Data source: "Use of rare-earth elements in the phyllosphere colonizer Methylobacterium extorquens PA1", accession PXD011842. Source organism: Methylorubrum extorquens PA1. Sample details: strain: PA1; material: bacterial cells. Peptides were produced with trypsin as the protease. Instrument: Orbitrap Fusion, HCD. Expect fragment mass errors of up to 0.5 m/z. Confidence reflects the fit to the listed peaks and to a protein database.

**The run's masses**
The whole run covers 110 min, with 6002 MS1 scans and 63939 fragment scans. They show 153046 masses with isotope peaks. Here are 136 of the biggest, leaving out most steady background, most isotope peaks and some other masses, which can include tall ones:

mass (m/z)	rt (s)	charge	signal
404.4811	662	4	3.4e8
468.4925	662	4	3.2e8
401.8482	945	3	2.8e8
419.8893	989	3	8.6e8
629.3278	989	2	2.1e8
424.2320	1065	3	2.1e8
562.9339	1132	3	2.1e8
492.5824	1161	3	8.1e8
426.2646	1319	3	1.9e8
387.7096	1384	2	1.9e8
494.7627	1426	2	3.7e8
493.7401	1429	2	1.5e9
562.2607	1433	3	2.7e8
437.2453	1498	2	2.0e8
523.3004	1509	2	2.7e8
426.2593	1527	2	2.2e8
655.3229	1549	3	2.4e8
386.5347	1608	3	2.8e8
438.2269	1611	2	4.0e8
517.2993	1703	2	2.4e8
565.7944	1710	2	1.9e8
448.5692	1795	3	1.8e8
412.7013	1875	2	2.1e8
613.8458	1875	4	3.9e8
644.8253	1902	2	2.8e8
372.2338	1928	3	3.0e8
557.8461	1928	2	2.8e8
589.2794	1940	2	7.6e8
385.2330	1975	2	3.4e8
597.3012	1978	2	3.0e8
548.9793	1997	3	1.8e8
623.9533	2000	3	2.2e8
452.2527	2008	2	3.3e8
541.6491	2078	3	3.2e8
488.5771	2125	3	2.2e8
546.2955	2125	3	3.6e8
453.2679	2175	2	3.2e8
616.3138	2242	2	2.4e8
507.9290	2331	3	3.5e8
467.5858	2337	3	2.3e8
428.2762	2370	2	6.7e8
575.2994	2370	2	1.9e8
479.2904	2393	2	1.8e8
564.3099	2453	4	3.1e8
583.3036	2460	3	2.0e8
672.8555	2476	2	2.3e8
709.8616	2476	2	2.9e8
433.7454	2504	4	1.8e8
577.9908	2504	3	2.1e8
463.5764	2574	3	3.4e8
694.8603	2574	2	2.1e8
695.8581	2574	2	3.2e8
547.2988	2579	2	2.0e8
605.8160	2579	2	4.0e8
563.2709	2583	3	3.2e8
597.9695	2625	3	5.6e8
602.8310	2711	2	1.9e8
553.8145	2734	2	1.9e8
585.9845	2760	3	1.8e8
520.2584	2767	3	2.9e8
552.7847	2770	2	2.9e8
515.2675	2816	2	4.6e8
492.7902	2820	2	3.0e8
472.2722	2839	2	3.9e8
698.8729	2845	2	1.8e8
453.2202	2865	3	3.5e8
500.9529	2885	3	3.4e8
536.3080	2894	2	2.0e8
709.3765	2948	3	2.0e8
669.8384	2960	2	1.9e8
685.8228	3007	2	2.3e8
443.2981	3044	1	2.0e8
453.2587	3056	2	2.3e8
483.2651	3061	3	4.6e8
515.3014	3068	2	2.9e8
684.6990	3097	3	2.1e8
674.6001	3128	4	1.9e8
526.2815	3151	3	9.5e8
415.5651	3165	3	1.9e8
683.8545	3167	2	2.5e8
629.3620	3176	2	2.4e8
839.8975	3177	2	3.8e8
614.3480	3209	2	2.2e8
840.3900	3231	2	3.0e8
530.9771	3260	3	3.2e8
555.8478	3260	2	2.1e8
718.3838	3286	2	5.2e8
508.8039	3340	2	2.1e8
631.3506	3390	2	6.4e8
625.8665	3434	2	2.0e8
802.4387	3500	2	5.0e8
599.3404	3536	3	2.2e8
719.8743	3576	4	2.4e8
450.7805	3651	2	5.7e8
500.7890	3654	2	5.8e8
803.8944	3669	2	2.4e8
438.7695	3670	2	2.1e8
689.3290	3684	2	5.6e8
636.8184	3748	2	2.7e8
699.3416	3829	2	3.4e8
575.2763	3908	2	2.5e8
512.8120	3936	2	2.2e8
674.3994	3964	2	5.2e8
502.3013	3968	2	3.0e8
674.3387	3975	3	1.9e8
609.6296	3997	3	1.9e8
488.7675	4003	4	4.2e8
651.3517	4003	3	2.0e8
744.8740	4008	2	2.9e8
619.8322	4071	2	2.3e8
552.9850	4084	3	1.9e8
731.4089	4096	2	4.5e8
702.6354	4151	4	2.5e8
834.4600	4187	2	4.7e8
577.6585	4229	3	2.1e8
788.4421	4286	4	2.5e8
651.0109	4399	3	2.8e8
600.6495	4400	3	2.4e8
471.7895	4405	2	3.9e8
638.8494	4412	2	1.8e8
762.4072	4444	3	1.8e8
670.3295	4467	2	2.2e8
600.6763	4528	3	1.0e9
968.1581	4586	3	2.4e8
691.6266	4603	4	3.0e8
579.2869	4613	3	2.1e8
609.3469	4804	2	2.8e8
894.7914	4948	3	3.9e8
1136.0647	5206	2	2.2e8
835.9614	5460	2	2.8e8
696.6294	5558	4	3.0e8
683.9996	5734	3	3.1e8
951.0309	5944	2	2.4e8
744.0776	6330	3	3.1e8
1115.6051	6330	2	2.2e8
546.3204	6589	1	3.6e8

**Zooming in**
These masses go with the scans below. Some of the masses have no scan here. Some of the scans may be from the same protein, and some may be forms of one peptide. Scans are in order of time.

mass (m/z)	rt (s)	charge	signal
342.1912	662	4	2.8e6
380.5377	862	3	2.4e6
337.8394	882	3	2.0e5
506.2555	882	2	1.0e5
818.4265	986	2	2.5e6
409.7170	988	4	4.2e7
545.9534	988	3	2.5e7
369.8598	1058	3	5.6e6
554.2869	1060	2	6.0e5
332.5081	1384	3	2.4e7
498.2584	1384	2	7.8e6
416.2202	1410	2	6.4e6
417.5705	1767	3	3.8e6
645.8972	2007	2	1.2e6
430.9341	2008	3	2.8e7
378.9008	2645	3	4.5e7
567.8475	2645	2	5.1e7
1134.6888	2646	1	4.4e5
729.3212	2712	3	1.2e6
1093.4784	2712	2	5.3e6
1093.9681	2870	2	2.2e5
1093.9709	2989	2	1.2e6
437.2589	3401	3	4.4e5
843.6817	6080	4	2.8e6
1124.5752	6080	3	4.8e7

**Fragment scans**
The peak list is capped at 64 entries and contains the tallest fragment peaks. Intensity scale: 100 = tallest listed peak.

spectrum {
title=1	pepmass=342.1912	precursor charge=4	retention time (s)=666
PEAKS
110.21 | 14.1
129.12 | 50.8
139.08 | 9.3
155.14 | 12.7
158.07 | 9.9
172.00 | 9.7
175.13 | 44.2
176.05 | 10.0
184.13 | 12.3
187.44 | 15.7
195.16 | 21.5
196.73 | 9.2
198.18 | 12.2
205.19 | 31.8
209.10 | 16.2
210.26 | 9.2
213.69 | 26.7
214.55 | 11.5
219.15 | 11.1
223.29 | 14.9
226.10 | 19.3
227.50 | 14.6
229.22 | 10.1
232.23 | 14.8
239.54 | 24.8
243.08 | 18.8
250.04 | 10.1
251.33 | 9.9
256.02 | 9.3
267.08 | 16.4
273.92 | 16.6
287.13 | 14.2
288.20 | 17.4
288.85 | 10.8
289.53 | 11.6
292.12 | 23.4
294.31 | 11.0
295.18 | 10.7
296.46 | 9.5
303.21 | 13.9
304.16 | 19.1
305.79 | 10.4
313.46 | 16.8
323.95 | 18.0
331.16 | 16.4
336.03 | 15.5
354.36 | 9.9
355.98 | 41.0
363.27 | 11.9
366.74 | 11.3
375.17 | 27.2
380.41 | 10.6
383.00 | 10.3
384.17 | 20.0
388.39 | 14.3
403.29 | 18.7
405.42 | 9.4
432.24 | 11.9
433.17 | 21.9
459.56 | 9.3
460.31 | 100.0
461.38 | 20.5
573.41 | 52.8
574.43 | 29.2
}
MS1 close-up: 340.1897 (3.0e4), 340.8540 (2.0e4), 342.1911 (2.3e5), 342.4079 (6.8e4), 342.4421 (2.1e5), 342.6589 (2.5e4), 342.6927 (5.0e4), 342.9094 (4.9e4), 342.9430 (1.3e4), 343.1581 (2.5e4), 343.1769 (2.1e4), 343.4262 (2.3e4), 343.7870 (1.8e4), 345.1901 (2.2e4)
Annotated peaks: [(175.13, "y1 +R"), (304.16, "y2 +E"), (403.29, "y3 +V"), (460.31, "y4 +G"), (573.41, "y5 +L"), (355.98, "y6^2+ +H"), (243.08, "b2 +NK"), (158.07, "y1-NH3"), (226.10, "b2-NH3"), (461.38, "y4 isotope")]
Peptide call: NKKMPGHLGVER 0.99
Source protein: Large ribosomal subunit protein uL3 (rplC, A9W4Q1, Methylorubrum extorquens)

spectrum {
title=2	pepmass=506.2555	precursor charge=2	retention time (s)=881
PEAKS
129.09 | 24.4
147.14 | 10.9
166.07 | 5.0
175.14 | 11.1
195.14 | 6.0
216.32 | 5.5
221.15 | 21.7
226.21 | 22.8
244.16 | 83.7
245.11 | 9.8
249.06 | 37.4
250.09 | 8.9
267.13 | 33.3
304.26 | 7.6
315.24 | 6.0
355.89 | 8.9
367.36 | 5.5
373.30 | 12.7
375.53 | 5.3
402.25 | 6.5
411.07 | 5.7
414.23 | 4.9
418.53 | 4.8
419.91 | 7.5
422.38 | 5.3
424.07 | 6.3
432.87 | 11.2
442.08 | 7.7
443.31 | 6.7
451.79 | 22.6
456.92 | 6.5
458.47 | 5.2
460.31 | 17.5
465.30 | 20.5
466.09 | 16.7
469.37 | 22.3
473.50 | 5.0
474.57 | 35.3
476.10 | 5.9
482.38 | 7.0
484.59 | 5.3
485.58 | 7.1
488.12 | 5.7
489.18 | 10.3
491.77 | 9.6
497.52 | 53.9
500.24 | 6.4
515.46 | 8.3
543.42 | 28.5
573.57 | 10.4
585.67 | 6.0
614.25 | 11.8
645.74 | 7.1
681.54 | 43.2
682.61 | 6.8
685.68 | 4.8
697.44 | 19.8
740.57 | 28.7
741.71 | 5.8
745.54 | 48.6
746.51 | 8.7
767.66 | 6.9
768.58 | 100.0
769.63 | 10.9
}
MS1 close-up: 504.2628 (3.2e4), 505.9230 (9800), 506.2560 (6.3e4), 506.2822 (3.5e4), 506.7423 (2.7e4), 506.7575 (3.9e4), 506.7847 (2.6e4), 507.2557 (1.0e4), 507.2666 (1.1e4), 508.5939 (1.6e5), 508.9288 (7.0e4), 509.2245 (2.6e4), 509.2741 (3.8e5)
Relative to scan 1, this peptide measures about 354.24 Da lighter. Recurring here: that scan's y1, y2, y4, y5 and y6^2+.
Annotated peaks: [(175.14, "y1 +R"), (304.26, "y2 +E"), (460.31, "y4 +GV"), (573.57, "y5 +L"), (355.89, "y6^2+ +H"), (432.87, "y8^2+ +PG"), (497.52, "prec-H2O^2+")]
Peptide call: M(ox)PGHLGVER 0.85; else something else 0.15
Source protein: Large ribosomal subunit protein uL3 (rplC, A9W4Q1, Methylorubrum extorquens)

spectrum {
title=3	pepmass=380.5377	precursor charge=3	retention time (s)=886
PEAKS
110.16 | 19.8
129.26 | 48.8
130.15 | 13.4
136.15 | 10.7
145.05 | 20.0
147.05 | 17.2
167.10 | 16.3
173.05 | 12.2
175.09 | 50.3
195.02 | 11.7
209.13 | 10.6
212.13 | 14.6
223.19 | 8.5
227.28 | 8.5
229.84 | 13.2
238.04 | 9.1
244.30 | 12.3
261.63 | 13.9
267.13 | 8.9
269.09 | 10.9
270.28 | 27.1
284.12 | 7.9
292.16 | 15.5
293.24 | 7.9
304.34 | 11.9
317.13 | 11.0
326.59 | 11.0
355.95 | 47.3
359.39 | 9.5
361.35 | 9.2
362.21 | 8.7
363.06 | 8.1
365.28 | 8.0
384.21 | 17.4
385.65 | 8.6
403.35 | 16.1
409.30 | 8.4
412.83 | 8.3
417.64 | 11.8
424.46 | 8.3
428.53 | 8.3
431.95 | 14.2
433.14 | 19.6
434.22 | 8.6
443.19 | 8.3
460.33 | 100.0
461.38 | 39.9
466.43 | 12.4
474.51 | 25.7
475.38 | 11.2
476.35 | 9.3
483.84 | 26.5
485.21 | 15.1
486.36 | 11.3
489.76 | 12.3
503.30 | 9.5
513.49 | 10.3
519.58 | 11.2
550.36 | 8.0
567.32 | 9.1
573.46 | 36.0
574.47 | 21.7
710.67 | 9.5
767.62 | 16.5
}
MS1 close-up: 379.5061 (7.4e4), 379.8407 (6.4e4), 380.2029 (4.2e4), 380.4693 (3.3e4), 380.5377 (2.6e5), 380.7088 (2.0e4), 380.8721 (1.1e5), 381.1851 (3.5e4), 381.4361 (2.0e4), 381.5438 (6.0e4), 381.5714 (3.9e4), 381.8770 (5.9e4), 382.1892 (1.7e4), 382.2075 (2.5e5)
Relative to scan 2, this peptide measures about 128.09 Da heavier. The peaks in common include that scan's y1, y2, y4, y5, y6^2+ and y8^2+.
Annotated peaks: [(175.09, "y1 +R"), (304.34, "y2 +E"), (403.35, "y3 +V"), (460.33, "y4 +G"), (573.46, "y5 +L"), (355.95, "y6^2+ +H"), (433.14, "y8^2+ +PG"), (567.32, "b5"), (284.12, "b5^2+"), (550.36, "b5-NH3"), (110.16, "imm. H"), (461.38, "y4 isotope")]
Peptide call: KM(ox)PGHLGVER 0.99
Source protein: Large ribosomal subunit protein uL3 (rplC, A9W4Q1, Methylorubrum extorquens)

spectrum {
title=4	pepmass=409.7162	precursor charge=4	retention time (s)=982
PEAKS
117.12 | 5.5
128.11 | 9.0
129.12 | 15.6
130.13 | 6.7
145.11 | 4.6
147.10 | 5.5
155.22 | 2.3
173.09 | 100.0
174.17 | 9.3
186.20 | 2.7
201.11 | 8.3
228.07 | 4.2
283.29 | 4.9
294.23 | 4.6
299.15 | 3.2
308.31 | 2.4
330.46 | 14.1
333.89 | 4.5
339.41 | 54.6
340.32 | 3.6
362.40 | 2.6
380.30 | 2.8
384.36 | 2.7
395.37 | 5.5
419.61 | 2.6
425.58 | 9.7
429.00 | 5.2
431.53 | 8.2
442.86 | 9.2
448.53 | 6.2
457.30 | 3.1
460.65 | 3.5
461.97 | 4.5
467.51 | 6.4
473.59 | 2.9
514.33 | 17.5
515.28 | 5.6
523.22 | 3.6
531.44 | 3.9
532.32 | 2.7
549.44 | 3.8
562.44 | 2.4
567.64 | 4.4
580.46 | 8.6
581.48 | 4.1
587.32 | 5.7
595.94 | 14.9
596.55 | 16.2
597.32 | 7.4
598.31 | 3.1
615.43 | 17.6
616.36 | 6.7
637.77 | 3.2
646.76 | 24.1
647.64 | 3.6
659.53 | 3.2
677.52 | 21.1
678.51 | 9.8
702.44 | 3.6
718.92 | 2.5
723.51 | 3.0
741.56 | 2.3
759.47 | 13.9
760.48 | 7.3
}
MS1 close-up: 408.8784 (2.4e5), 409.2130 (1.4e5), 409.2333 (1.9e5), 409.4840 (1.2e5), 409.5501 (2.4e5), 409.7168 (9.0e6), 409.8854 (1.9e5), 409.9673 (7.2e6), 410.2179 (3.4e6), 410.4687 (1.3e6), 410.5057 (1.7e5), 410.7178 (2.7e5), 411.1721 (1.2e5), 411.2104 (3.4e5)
Annotated peaks: [(147.10, "y1 +K"), (294.23, "y2 +F"), (395.37, "y3 +T"), (580.46, "y5 +GK"), (677.52, "y6 +P"), (339.41, "y6^2+"), (595.94, "y11^2+"), (646.76, "y12^2+ +T"), (431.53, "y12^3+"), (201.11, "b2 +SI"), (129.12, "y1-H2O"), (562.44, "y5-H2O"), (173.09, "a2"), (581.48, "y5 isotope"), (678.51, "y6 isotope")]
Peptide call: SIGSTGGRQDPGKTFK 0.99
Source protein: Large ribosomal subunit protein uL3 (rplC, A9W4Q1, Methylorubrum extorquens)

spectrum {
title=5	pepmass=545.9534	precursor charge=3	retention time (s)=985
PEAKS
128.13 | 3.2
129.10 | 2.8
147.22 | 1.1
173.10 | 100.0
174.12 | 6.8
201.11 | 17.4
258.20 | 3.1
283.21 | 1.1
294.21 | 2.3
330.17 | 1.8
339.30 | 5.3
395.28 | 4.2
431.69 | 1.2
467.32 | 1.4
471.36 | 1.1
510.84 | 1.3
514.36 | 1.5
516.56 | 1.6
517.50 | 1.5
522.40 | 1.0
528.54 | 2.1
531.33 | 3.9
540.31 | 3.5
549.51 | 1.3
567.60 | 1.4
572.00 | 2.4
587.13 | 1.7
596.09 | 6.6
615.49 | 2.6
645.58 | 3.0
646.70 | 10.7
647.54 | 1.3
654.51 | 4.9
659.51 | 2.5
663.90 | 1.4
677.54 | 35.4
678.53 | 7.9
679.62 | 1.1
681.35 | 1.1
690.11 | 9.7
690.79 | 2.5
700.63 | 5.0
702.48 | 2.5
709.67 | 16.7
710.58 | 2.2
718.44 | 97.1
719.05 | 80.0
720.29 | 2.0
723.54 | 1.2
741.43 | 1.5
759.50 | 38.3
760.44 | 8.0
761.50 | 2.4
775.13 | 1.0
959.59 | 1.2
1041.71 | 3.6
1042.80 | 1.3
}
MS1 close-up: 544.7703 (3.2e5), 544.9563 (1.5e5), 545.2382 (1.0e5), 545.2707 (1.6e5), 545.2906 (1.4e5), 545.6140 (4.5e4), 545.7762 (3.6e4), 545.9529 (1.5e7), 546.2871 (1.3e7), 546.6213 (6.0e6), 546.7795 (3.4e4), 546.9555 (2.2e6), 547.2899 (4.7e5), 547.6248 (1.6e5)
The same neutral mass as scan 4, in a different charge state and at about the same time. The peaks in common include that scan's b2, y2, y3, y6, y6^2+, y11^2+ and y12^2+.
Annotated peaks: [(294.21, "y2 +FK"), (395.28, "y3 +T"), (677.54, "y6 +PGK"), (339.30, "y6^2+"), (596.09, "y11^2+"), (646.70, "y12^2+ +T"), (690.11, "y13^2+ +S"), (718.44, "y14^2+ +G"), (201.11, "b2 +SI"), (258.20, "b3 +G"), (659.51, "y6-H2O"), (709.67, "y14-H2O^2+"), (173.10, "a2"), (540.31, "prec-H2O^3+"), (678.53, "y6 isotope")]
Peptide call: SIGSTGGRQDPGKTFK 0.99
Source protein: Large ribosomal subunit protein uL3 (rplC, A9W4Q1, Methylorubrum extorquens)

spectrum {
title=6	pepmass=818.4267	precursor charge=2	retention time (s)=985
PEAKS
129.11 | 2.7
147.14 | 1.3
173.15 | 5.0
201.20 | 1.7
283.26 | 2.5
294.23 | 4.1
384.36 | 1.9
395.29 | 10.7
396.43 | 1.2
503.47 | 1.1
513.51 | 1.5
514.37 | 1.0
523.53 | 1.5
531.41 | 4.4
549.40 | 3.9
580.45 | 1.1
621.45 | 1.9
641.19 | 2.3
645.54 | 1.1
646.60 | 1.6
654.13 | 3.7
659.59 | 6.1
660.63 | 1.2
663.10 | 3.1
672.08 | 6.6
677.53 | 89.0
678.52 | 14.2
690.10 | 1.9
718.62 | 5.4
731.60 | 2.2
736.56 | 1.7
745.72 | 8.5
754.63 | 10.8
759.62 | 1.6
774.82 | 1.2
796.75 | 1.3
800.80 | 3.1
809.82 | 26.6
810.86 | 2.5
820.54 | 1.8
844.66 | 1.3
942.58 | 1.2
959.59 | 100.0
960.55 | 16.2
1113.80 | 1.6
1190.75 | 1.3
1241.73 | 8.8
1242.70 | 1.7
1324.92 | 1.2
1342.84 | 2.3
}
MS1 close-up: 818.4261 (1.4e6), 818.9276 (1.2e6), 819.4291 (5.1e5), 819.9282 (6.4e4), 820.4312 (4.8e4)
The same neutral mass as scan 5, at another charge and at about the same time. Shared peaks include that scan's y2, y3, y6 and y14^2+.
Annotated peaks: [(294.23, "y2 +FK"), (395.29, "y3 +T"), (580.45, "y5 +GK"), (677.53, "y6 +P"), (718.62, "y14^2+"), (959.59, "b10"), (1241.73, "b13 +PGK"), (1342.84, "b14 +T"), (672.08, "b14^2+"), (745.72, "b15^2+ +F"), (129.11, "y1-H2O"), (659.59, "y6-H2O"), (173.15, "a2"), (809.82, "prec-H2O^2+"), (396.43, "y3 isotope"), (660.63, "y6-H2O isotope"), (678.52, "y6 isotope"), (960.55, "b10 isotope"), (1242.70, "b13 isotope")]
Peptide call: SIGSTGGRQDPGKTFK 0.99
Source protein: Large ribosomal subunit protein uL3 (rplC, A9W4Q1, Methylorubrum extorquens)

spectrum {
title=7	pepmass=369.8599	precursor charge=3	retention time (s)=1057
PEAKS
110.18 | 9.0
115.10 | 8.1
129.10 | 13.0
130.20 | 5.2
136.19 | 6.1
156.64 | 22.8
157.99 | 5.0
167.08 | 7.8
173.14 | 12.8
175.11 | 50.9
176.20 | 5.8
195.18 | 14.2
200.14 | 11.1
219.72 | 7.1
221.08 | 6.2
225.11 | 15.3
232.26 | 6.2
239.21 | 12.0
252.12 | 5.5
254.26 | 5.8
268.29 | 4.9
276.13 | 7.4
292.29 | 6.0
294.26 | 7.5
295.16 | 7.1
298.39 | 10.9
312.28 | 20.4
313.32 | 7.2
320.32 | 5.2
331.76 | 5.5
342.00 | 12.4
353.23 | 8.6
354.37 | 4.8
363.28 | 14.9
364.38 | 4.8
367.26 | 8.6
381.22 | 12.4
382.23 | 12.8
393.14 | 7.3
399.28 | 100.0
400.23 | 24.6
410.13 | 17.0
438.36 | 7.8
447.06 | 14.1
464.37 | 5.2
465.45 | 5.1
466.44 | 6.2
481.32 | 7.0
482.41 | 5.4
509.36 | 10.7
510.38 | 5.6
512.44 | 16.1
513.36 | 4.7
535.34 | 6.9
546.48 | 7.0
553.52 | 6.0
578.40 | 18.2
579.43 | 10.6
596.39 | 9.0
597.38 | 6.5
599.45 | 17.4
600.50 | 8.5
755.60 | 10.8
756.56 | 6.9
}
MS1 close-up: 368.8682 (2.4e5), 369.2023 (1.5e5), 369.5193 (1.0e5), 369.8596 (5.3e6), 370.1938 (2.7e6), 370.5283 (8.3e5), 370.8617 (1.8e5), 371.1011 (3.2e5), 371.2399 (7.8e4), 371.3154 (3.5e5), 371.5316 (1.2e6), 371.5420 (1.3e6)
Annotated peaks: [(175.11, "y1 +R"), (312.28, "y2 +H"), (399.28, "y3 +S"), (512.44, "y4 +I"), (599.45, "y5 +S"), (755.60, "y7 +GV"), (447.06, "y8^2+ +H"), (115.10, "b1 +(carb)-A"), (353.23, "b3 +TH"), (410.13, "b4 +G"), (509.36, "b5 +V"), (596.39, "b6 +S"), (294.26, "y2-H2O"), (578.40, "b6-H2O"), (382.23, "y3-NH3 or a4"), (110.18, "imm. H"), (400.23, "y3 isotope"), (513.36, "y4 isotope"), (600.50, "y5 isotope")]
Peptide call: (carb)-ATHGVSISHR 0.90
Source protein: Large ribosomal subunit protein uL3 (rplC, A9W4Q1, Methylorubrum extorquens)

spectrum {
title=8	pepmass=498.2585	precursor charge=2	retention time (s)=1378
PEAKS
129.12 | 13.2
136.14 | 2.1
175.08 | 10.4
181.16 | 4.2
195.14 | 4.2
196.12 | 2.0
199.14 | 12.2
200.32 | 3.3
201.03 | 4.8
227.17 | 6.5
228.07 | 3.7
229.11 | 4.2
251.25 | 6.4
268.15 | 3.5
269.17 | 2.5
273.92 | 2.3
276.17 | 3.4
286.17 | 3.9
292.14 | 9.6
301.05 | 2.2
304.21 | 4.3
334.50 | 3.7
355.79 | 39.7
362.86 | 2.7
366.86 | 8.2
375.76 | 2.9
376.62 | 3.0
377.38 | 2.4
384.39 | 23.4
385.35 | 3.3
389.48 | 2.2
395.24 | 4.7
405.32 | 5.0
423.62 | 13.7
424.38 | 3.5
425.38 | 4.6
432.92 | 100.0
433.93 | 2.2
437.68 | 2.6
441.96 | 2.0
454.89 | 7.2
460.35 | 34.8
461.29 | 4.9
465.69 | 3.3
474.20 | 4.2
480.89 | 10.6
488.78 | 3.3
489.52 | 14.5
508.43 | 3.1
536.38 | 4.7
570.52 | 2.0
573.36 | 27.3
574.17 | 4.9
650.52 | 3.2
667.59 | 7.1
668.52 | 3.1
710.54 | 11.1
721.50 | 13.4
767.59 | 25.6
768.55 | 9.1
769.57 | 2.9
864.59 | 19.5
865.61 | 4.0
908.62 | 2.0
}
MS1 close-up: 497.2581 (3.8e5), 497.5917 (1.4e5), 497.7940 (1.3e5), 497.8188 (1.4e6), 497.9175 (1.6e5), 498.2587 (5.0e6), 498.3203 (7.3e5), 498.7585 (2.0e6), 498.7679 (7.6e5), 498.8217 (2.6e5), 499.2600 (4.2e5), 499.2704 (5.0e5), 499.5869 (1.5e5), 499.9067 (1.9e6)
Against scan 2, this peptide measures about 15.99 Da lighter. Recurring here: that scan's y1, y2, y4, y5, y6^2+ and y8^2+.
Annotated peaks: [(175.08, "y1 +R"), (304.21, "y2 +E"), (460.35, "y4 +GV"), (573.36, "y5 +L"), (710.54, "y6 +H"), (355.79, "y6^2+"), (767.59, "y7 +G"), (384.39, "y7^2+"), (864.59, "y8 +P"), (432.92, "y8^2+"), (229.11, "b2 +MP"), (536.38, "b5 +GHL"), (268.15, "b3-H2O"), (405.32, "b4-H2O"), (489.52, "prec-H2O^2+"), (461.29, "y4 isotope"), (574.17, "y5 isotope"), (768.55, "y7 isotope"), (865.61, "y8 isotope")]
Peptide call: MPGHLGVER 0.99
Source protein: Large ribosomal subunit protein uL3 (rplC, A9W4Q1, Methylorubrum extorquens)

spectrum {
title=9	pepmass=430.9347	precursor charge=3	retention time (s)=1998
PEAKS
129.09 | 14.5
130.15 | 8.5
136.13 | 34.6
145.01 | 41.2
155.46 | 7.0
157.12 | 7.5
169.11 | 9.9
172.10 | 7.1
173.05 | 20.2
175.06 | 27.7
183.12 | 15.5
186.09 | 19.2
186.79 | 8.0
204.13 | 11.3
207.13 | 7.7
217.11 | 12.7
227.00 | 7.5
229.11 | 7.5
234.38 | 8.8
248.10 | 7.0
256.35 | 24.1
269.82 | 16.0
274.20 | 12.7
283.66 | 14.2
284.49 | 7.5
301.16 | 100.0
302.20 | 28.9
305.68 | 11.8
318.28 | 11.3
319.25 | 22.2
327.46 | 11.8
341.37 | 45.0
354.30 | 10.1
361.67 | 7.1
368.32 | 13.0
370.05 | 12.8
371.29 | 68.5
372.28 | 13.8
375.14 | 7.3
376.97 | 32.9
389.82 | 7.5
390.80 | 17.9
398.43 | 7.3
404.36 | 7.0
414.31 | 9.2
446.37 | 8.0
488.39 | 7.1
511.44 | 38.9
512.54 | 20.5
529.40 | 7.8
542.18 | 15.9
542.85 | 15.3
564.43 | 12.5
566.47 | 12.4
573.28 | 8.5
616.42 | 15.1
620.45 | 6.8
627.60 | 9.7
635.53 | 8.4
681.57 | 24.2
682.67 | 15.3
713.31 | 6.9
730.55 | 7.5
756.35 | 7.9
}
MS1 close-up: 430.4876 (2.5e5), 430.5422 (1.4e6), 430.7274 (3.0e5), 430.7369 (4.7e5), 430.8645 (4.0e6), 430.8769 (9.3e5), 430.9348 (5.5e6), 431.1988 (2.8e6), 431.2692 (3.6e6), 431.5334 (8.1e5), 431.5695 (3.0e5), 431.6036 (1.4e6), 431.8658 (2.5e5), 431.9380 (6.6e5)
Annotated peaks: [(204.13, "y2 +GK"), (301.16, "y3 +P"), (414.31, "y4 +L"), (511.44, "y5 +P"), (256.35, "y5^2+"), (305.68, "y6^2+ +V"), (398.43, "b3 +RKL"), (566.47, "b5 +PA"), (681.57, "b6 +D"), (341.37, "b6^2+"), (390.80, "b7^2+ +V"), (573.28, "b11^2+"), (389.82, "y8-H2O^2+")]
Peptide call: RKLPADVPLPGK 0.99
Source protein: Large ribosomal subunit protein uL3 (rplC, A9W4Q1, Methylorubrum extorquens)

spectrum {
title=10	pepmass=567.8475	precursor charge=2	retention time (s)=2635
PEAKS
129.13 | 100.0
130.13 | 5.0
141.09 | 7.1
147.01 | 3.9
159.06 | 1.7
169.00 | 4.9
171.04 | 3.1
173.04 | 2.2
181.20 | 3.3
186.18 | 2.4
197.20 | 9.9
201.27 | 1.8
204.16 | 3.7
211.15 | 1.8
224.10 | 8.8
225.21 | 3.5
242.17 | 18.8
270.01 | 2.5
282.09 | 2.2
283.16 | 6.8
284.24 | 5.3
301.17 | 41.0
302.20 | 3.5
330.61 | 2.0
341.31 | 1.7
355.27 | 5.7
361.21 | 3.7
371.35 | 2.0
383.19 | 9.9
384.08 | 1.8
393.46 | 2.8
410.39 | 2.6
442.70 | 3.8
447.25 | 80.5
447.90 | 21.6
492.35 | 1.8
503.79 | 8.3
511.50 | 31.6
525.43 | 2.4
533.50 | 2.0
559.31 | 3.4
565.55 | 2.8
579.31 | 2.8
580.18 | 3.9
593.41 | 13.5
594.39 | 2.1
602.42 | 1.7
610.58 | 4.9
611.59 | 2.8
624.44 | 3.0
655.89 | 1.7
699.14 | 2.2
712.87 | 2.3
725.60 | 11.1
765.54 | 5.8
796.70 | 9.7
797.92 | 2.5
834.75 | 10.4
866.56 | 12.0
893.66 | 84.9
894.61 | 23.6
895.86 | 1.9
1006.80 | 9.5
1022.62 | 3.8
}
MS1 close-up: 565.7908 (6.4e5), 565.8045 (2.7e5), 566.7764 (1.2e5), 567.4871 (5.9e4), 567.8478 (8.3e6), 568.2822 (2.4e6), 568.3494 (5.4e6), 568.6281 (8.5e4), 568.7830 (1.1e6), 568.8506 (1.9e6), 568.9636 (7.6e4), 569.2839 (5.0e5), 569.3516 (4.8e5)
Relative to scan 9, the neutral mass is about 156.10 Da lighter. Recurring here: that scan's y2, y3 and y5. Moved by the same mass: scan 9's b3 to 242.17 (b2 here), b5 to 410.39 (b4 here), b6 to 525.43 (b5 here).
Annotated peaks: [(204.16, "y2 +GK"), (301.17, "y3 +P"), (511.50, "y5 +PL"), (610.58, "y6 +V"), (725.60, "y7 +D"), (796.70, "y8 +A"), (893.66, "y9 +P"), (447.25, "y9^2+"), (1006.80, "y10 +L"), (503.79, "y10^2+"), (242.17, "b2 +KL"), (410.39, "b4 +PA"), (525.43, "b5 +D"), (624.44, "b6 +V"), (834.75, "b8 +PL"), (129.13, "y1-H2O"), (393.46, "b4-NH3"), (894.61, "y9 isotope")]
Peptide call: KLPADVPLPGK 0.99
Source protein: Large ribosomal subunit protein uL3 (rplC, A9W4Q1, Methylorubrum extorquens)

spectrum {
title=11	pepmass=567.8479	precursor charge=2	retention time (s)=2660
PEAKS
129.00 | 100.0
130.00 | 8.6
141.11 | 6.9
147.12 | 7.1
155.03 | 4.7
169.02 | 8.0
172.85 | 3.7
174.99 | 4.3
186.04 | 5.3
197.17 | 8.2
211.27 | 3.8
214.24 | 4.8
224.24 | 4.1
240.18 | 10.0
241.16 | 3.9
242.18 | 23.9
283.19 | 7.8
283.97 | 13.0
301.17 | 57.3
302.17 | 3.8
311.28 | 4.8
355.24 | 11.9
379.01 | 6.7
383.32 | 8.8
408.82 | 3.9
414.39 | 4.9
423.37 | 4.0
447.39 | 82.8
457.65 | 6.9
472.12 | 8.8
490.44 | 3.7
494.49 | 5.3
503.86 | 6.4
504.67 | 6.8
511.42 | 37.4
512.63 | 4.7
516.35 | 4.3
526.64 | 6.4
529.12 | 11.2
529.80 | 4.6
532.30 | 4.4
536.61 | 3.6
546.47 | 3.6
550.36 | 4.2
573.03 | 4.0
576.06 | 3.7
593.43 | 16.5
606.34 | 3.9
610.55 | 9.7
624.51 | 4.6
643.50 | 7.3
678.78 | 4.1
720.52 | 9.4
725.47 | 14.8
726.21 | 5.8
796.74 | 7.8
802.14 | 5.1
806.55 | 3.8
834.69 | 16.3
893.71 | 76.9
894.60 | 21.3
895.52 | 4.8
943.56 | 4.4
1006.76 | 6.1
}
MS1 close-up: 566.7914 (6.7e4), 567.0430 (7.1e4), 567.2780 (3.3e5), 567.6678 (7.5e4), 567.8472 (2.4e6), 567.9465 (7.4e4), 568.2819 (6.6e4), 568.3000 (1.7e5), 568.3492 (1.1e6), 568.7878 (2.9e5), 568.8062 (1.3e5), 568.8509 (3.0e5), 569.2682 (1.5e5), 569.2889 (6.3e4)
The same precursor as scan 10 and at about the same time. The peaks in common include scan 10's b8, y3, y5, y6, y7, y9, y9^2+ and y10.
Annotated peaks: [(147.12, "y1 +K"), (301.17, "y3 +PG"), (414.39, "y4 +L"), (511.42, "y5 +P"), (610.55, "y6 +V"), (725.47, "y7 +D"), (893.71, "y9 +PA"), (447.39, "y9^2+"), (1006.76, "y10 +L"), (242.18, "b2 +KL"), (624.51, "b6"), (834.69, "b8 +PL"), (129.00, "y1-H2O"), (283.19, "y3-H2O"), (593.43, "y6-NH3"), (224.24, "b2-H2O"), (606.34, "b6-H2O"), (214.24, "a2"), (311.28, "a3"), (894.60, "y9 isotope")]
Peptide call: KLPADVPLPGK 0.99
Source protein: Large ribosomal subunit protein uL3 (rplC, A9W4Q1, Methylorubrum extorquens)

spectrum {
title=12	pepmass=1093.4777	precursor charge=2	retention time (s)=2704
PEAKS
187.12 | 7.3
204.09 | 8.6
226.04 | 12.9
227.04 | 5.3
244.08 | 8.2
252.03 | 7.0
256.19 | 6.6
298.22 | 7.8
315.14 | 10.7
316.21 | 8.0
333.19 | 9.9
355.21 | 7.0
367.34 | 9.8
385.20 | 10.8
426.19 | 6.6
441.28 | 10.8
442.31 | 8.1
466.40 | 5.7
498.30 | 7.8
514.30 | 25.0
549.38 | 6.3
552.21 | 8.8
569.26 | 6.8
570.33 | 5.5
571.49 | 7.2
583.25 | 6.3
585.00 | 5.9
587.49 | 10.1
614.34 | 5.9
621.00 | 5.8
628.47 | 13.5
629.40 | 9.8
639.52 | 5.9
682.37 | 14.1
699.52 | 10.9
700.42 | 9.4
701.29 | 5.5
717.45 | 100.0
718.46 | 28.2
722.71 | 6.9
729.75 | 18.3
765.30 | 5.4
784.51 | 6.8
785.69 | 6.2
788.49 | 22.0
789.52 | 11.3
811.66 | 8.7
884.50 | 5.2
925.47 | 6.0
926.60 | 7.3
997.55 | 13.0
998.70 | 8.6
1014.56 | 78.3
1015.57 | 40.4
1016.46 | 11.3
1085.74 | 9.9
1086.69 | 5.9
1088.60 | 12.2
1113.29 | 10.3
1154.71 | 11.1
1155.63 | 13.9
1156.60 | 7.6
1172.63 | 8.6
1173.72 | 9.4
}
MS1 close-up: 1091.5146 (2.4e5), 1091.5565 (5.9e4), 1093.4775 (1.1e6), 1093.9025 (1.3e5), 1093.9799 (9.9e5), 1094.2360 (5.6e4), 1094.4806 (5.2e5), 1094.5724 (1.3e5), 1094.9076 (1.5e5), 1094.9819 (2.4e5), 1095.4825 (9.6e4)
Annotated peaks: [(204.09, "y2 +NA"), (333.19, "y3 +E"), (549.38, "y5 +SE"), (717.45, "y7 +PA"), (788.49, "y8 +A"), (1014.56, "y10 +PE"), (1085.74, "y11 +A"), (244.08, "b2 +EN"), (587.49, "b7"), (1172.63, "b13"), (187.12, "y2-NH3"), (699.52, "y7-H2O"), (997.55, "y10-NH3"), (226.04, "b2-H2O"), (441.28, "b5-H2O"), (498.30, "b6-H2O"), (569.26, "b7-H2O"), (784.51, "b9-H2O"), (884.50, "b10-NH3"), (1154.71, "b13-H2O"), (1155.63, "b13-NH3"), (718.46, "y7 isotope"), (789.52, "y8 isotope"), (998.70, "y10-NH3 isotope"), (1015.57, "y10 isotope"), (1086.69, "y11 isotope")]
Peptide call: ENGSAGASQVEAAPEAPASEENA 0.90
Source protein: Large ribosomal subunit protein uL3 (rplC, A9W4Q1, Methylorubrum extorquens)

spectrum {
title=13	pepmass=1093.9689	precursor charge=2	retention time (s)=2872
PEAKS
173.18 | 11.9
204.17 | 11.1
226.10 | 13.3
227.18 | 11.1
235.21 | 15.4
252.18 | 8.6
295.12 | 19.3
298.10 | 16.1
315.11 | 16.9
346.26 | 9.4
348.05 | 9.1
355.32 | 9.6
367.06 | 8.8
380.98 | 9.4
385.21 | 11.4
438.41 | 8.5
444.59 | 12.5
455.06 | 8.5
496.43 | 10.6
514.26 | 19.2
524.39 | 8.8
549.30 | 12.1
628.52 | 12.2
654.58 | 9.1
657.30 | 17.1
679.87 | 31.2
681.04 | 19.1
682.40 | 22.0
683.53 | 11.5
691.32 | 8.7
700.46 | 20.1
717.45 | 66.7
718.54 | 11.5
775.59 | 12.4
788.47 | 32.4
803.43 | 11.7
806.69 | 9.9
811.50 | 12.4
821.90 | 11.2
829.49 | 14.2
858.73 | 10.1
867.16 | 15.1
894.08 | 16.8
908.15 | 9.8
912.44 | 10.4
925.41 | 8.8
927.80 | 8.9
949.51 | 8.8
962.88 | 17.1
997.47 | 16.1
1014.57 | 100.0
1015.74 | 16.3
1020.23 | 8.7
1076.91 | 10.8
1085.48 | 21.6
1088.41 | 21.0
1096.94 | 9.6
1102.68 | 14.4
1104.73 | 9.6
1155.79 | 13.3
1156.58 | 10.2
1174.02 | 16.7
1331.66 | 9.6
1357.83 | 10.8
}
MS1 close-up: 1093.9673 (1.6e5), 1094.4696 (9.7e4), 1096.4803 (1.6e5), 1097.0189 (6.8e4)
Compared with scan 12, this peptide measures about 0.98 Da heavier. Shared peaks include scan 12's y2, y5, y7, y8 and y10.
Annotated peaks: [(204.17, "y2 +NA"), (549.30, "y5 +SEE"), (717.45, "y7 +PA"), (788.47, "y8 +A"), (1014.57, "y10 +PE"), (803.43, "b9"), (1102.68, "b12 +VEA"), (997.47, "y10-NH3"), (657.30, "b8-H2O"), (718.54, "y7 isotope"), (1015.74, "y10 isotope")]
Peptide call: EN(deam)GSAGASQVEAAPEAPASEENA 0.75; else ENGSAGASQ(deam)VEAAPEAPASEENA 0.10
Source protein: Large ribosomal subunit protein uL3 (rplC, A9W4Q1, Methylorubrum extorquens)

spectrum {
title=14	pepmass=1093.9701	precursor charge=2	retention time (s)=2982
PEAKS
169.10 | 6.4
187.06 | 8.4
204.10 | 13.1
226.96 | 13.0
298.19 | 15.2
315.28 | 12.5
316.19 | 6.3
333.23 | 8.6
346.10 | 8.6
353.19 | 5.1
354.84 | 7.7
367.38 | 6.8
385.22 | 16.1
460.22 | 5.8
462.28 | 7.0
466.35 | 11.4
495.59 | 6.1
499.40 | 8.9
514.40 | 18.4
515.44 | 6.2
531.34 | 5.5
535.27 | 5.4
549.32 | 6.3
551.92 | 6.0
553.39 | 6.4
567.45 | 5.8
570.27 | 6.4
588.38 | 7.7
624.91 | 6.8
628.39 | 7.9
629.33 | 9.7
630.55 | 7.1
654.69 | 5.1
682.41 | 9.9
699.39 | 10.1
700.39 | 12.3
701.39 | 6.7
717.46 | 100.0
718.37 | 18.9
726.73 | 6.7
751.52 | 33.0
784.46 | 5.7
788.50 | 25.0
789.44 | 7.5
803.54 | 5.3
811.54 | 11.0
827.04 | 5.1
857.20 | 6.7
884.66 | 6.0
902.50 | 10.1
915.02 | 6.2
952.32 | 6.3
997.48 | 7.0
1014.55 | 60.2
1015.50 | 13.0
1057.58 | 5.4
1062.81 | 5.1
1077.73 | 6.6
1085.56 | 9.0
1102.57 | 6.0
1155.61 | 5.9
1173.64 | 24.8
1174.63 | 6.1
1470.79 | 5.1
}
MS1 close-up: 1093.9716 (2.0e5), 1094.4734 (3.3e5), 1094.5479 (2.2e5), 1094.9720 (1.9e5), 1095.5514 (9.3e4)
Compared with scan 12, this peptide measures about 0.98 Da heavier. The peaks in common include that scan's y2, y3, y5, y7, y8 and y10.
Annotated peaks: [(204.10, "y2 +NA"), (333.23, "y3 +E"), (462.28, "y4 +E"), (549.32, "y5 +S"), (717.46, "y7 +PA"), (788.50, "y8 +A"), (1014.55, "y10 +PE"), (460.22, "b5"), (588.38, "b7 +GA"), (803.54, "b9 +SQ"), (902.50, "b10 +V"), (1102.57, "b12 +EA"), (1173.64, "b13 +A"), (1470.79, "b16 +PEA"), (315.28, "y3-H2O"), (531.34, "y5-H2O"), (699.39, "y7-H2O"), (700.39, "y7-NH3"), (997.48, "y10-NH3"), (499.40, "b6-H2O"), (570.27, "b7-H2O"), (1155.61, "b13-H2O"), (701.39, "y7-NH3 isotope"), (718.37, "y7 isotope"), (789.44, "y8 isotope"), (1015.50, "y10 isotope"), (1174.63, "b13 isotope")]
Peptide call: EN(deam)GSAGASQVEAAPEAPASEENA 0.90
Source protein: Large ribosomal subunit protein uL3 (rplC, A9W4Q1, Methylorubrum extorquens)

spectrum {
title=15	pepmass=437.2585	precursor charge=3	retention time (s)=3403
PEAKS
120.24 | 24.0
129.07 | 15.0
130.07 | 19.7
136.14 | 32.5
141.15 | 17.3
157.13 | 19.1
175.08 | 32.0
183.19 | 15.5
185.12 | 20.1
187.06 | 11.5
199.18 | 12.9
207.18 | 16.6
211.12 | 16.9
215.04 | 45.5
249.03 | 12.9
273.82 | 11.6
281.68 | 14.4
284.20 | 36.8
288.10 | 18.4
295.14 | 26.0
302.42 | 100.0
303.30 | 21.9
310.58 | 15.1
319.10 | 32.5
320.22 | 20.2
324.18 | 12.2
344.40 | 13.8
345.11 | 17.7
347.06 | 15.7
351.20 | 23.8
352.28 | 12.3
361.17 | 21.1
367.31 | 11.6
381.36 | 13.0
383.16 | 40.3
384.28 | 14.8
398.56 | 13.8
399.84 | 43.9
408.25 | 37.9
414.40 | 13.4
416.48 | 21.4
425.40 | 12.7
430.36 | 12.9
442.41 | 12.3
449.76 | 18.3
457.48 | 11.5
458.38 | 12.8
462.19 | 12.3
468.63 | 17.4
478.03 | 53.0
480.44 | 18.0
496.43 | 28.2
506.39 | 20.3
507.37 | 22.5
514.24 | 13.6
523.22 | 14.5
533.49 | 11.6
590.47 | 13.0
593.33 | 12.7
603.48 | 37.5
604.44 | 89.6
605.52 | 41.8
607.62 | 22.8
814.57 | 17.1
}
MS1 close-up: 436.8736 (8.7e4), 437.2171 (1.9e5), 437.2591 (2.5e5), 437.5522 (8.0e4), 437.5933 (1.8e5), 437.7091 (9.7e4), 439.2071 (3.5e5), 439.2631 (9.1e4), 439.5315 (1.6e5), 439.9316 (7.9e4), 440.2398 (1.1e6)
Annotated peaks: [(175.08, "y1 +R"), (507.37, "y4 +GKF"), (604.44, "y5 +P"), (814.57, "y7 +PL"), (457.48, "y8^2+ +V"), (399.84, "y11^3+ +PAD"), (211.12, "b2 +LP"), (496.43, "b5 +ADV"), (593.33, "b6 +P"), (157.13, "y1-H2O"), (183.19, "a2"), (120.24, "imm. F"), (605.52, "y5 isotope")]
Peptide call: LPADVPLPGKFR 0.95
Source protein: Large ribosomal subunit protein uL3 (rplC, A9W4Q1, Methylorubrum extorquens)

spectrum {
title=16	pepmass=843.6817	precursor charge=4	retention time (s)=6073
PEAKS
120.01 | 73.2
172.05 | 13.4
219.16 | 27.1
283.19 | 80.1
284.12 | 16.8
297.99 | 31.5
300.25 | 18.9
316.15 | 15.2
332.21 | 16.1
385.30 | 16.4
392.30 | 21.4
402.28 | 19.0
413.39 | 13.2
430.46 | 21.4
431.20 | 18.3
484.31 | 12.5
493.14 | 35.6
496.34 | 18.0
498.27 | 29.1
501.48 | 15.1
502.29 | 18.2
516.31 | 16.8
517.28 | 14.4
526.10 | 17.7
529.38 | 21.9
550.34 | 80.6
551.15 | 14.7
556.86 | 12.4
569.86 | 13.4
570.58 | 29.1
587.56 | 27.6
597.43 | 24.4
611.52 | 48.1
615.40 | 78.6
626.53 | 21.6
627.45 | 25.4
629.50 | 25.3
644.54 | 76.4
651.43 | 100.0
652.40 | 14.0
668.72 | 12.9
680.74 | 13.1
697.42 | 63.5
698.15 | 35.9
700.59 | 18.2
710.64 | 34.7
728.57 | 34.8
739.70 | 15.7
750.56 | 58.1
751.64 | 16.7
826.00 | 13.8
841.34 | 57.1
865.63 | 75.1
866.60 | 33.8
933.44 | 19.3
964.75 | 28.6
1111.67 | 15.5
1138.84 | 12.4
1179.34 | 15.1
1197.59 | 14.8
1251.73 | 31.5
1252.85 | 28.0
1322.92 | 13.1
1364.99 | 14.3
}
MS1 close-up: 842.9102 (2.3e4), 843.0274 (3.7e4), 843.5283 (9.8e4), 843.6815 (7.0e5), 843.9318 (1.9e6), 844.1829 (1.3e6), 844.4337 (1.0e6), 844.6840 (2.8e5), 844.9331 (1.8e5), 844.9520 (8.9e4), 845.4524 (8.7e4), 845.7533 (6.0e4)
Annotated peaks: [(392.30, "y4"), (493.14, "y5 +T"), (550.34, "y6 +G"), (651.43, "y7 +T"), (750.56, "y8 +V"), (865.63, "y9 +D"), (964.75, "y10 +V"), (1111.67, "y11 +F"), (697.42, "y14^2+ +PGQ"), (1322.92, "y26^2+"), (316.15, "b3 +VSE"), (431.20, "b4 +D"), (502.29, "b5 +A"), (615.40, "b6 +L"), (728.57, "b7 +I"), (933.44, "b18^2+"), (484.31, "b5-H2O"), (597.43, "b6-H2O"), (700.59, "a7"), (413.39, "b4-H2O or b8^2+"), (120.01, "imm. F"), (551.15, "y6 isotope"), (652.40, "y7 isotope"), (751.64, "y8 isotope"), (866.60, "y9 isotope")]
Peptide call: VSEDALIPVGAEITADHFIPGQFVDVTGTSTGK 0.99
Source protein: Large ribosomal subunit protein uL3 (rplC, A9W4Q1, Methylorubrum extorquens)

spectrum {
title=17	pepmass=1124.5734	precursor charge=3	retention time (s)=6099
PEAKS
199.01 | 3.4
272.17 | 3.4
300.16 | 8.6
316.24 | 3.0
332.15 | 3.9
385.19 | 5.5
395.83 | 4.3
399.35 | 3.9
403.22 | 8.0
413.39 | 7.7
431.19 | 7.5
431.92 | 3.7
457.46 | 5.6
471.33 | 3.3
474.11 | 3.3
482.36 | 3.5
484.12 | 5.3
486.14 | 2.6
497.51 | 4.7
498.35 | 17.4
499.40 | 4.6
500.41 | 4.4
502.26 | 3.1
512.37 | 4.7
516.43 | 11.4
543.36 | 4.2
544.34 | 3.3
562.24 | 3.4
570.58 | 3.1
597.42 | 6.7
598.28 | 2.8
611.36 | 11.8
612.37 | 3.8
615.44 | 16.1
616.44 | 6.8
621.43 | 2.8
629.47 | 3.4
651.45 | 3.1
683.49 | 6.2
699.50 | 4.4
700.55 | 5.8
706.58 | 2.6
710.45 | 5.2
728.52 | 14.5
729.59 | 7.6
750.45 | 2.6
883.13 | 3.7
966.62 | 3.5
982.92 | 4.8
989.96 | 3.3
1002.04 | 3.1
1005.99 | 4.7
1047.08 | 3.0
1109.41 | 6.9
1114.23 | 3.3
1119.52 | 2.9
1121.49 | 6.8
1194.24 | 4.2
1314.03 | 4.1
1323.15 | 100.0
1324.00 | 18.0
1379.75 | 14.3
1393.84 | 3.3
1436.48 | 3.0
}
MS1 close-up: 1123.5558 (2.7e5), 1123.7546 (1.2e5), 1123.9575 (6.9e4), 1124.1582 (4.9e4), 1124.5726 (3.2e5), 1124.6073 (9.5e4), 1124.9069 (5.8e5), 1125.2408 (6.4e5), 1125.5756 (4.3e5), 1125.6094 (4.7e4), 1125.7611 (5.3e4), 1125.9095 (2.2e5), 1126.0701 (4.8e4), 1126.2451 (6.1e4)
Same neutral mass as scan 16, in a different charge state and at about the same time. The peaks in common include that scan's b3, b4, b5, b6, b7, y7, y8 and y26^2+.
Annotated peaks: [(651.45, "y7"), (750.45, "y8 +V"), (1393.84, "y14"), (1323.15, "y26^2+"), (316.24, "b3 +VSE"), (431.19, "b4 +D"), (502.26, "b5 +A"), (615.44, "b6 +L"), (728.52, "b7 +I"), (611.36, "y12-H2O^2+"), (597.42, "b6-H2O"), (710.45, "b7-H2O"), (403.22, "a4"), (598.28, "b6-H2O isotope"), (616.44, "b6 isotope"), (729.59, "b7 isotope")]
Peptide call: VSEDALIPVGAEITADHFIPGQFVDVTGTSTGK 0.90
Source protein: Large ribosomal subunit protein uL3 (rplC, A9W4Q1, Methylorubrum extorquens)

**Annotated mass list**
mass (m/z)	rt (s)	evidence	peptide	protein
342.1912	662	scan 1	NKKMPGHLGVER	rplC
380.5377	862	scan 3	KM(ox)PGHLGVER	rplC
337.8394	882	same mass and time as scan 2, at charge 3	M(ox)PGHLGVER	rplC
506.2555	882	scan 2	M(ox)PGHLGVER	rplC
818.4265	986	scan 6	SIGSTGGRQDPGKTFK	rplC
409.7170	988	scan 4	SIGSTGGRQDPGKTFK	rplC
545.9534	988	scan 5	SIGSTGGRQDPGKTFK	rplC
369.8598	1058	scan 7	(carb)-ATHGVSISHR	rplC
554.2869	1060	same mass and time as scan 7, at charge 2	(carb)-ATHGVSISHR	rplC
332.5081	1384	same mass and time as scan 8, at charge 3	MPGHLGVER	rplC
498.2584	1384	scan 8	MPGHLGVER	rplC
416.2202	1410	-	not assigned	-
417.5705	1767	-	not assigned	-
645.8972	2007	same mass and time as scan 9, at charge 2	RKLPADVPLPGK	rplC
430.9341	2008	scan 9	RKLPADVPLPGK	rplC
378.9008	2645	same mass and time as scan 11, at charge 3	KLPADVPLPGK	rplC
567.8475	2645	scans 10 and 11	KLPADVPLPGK	rplC
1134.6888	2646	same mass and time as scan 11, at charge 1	KLPADVPLPGK	rplC
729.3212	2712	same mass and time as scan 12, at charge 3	ENGSAGASQVEAAPEAPASEENA	rplC
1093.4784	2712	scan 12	ENGSAGASQVEAAPEAPASEENA	rplC
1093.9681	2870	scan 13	EN(deam)GSAGASQVEAAPEAPASEENA (site uncertain)	rplC
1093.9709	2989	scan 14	EN(deam)GSAGASQVEAAPEAPASEENA	rplC
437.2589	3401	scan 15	LPADVPLPGKFR	rplC
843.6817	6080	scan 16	VSEDALIPVGAEITADHFIPGQFVDVTGTSTGK	rplC
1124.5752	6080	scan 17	VSEDALIPVGAEITADHFIPGQFVDVTGTSTGK	rplC

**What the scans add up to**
- Scans 1, 2, 3, 4, 5, 6, 7, 8, 9, 10, 11, 12, 13, 14, 15, 16 and 17: 10 peptides of Large ribosomal subunit protein uL3 (rplC, A9W4Q1, Methylorubrum extorquens). These scans cover residues 85-117, 133-170 and 210-246 of its 246 residues.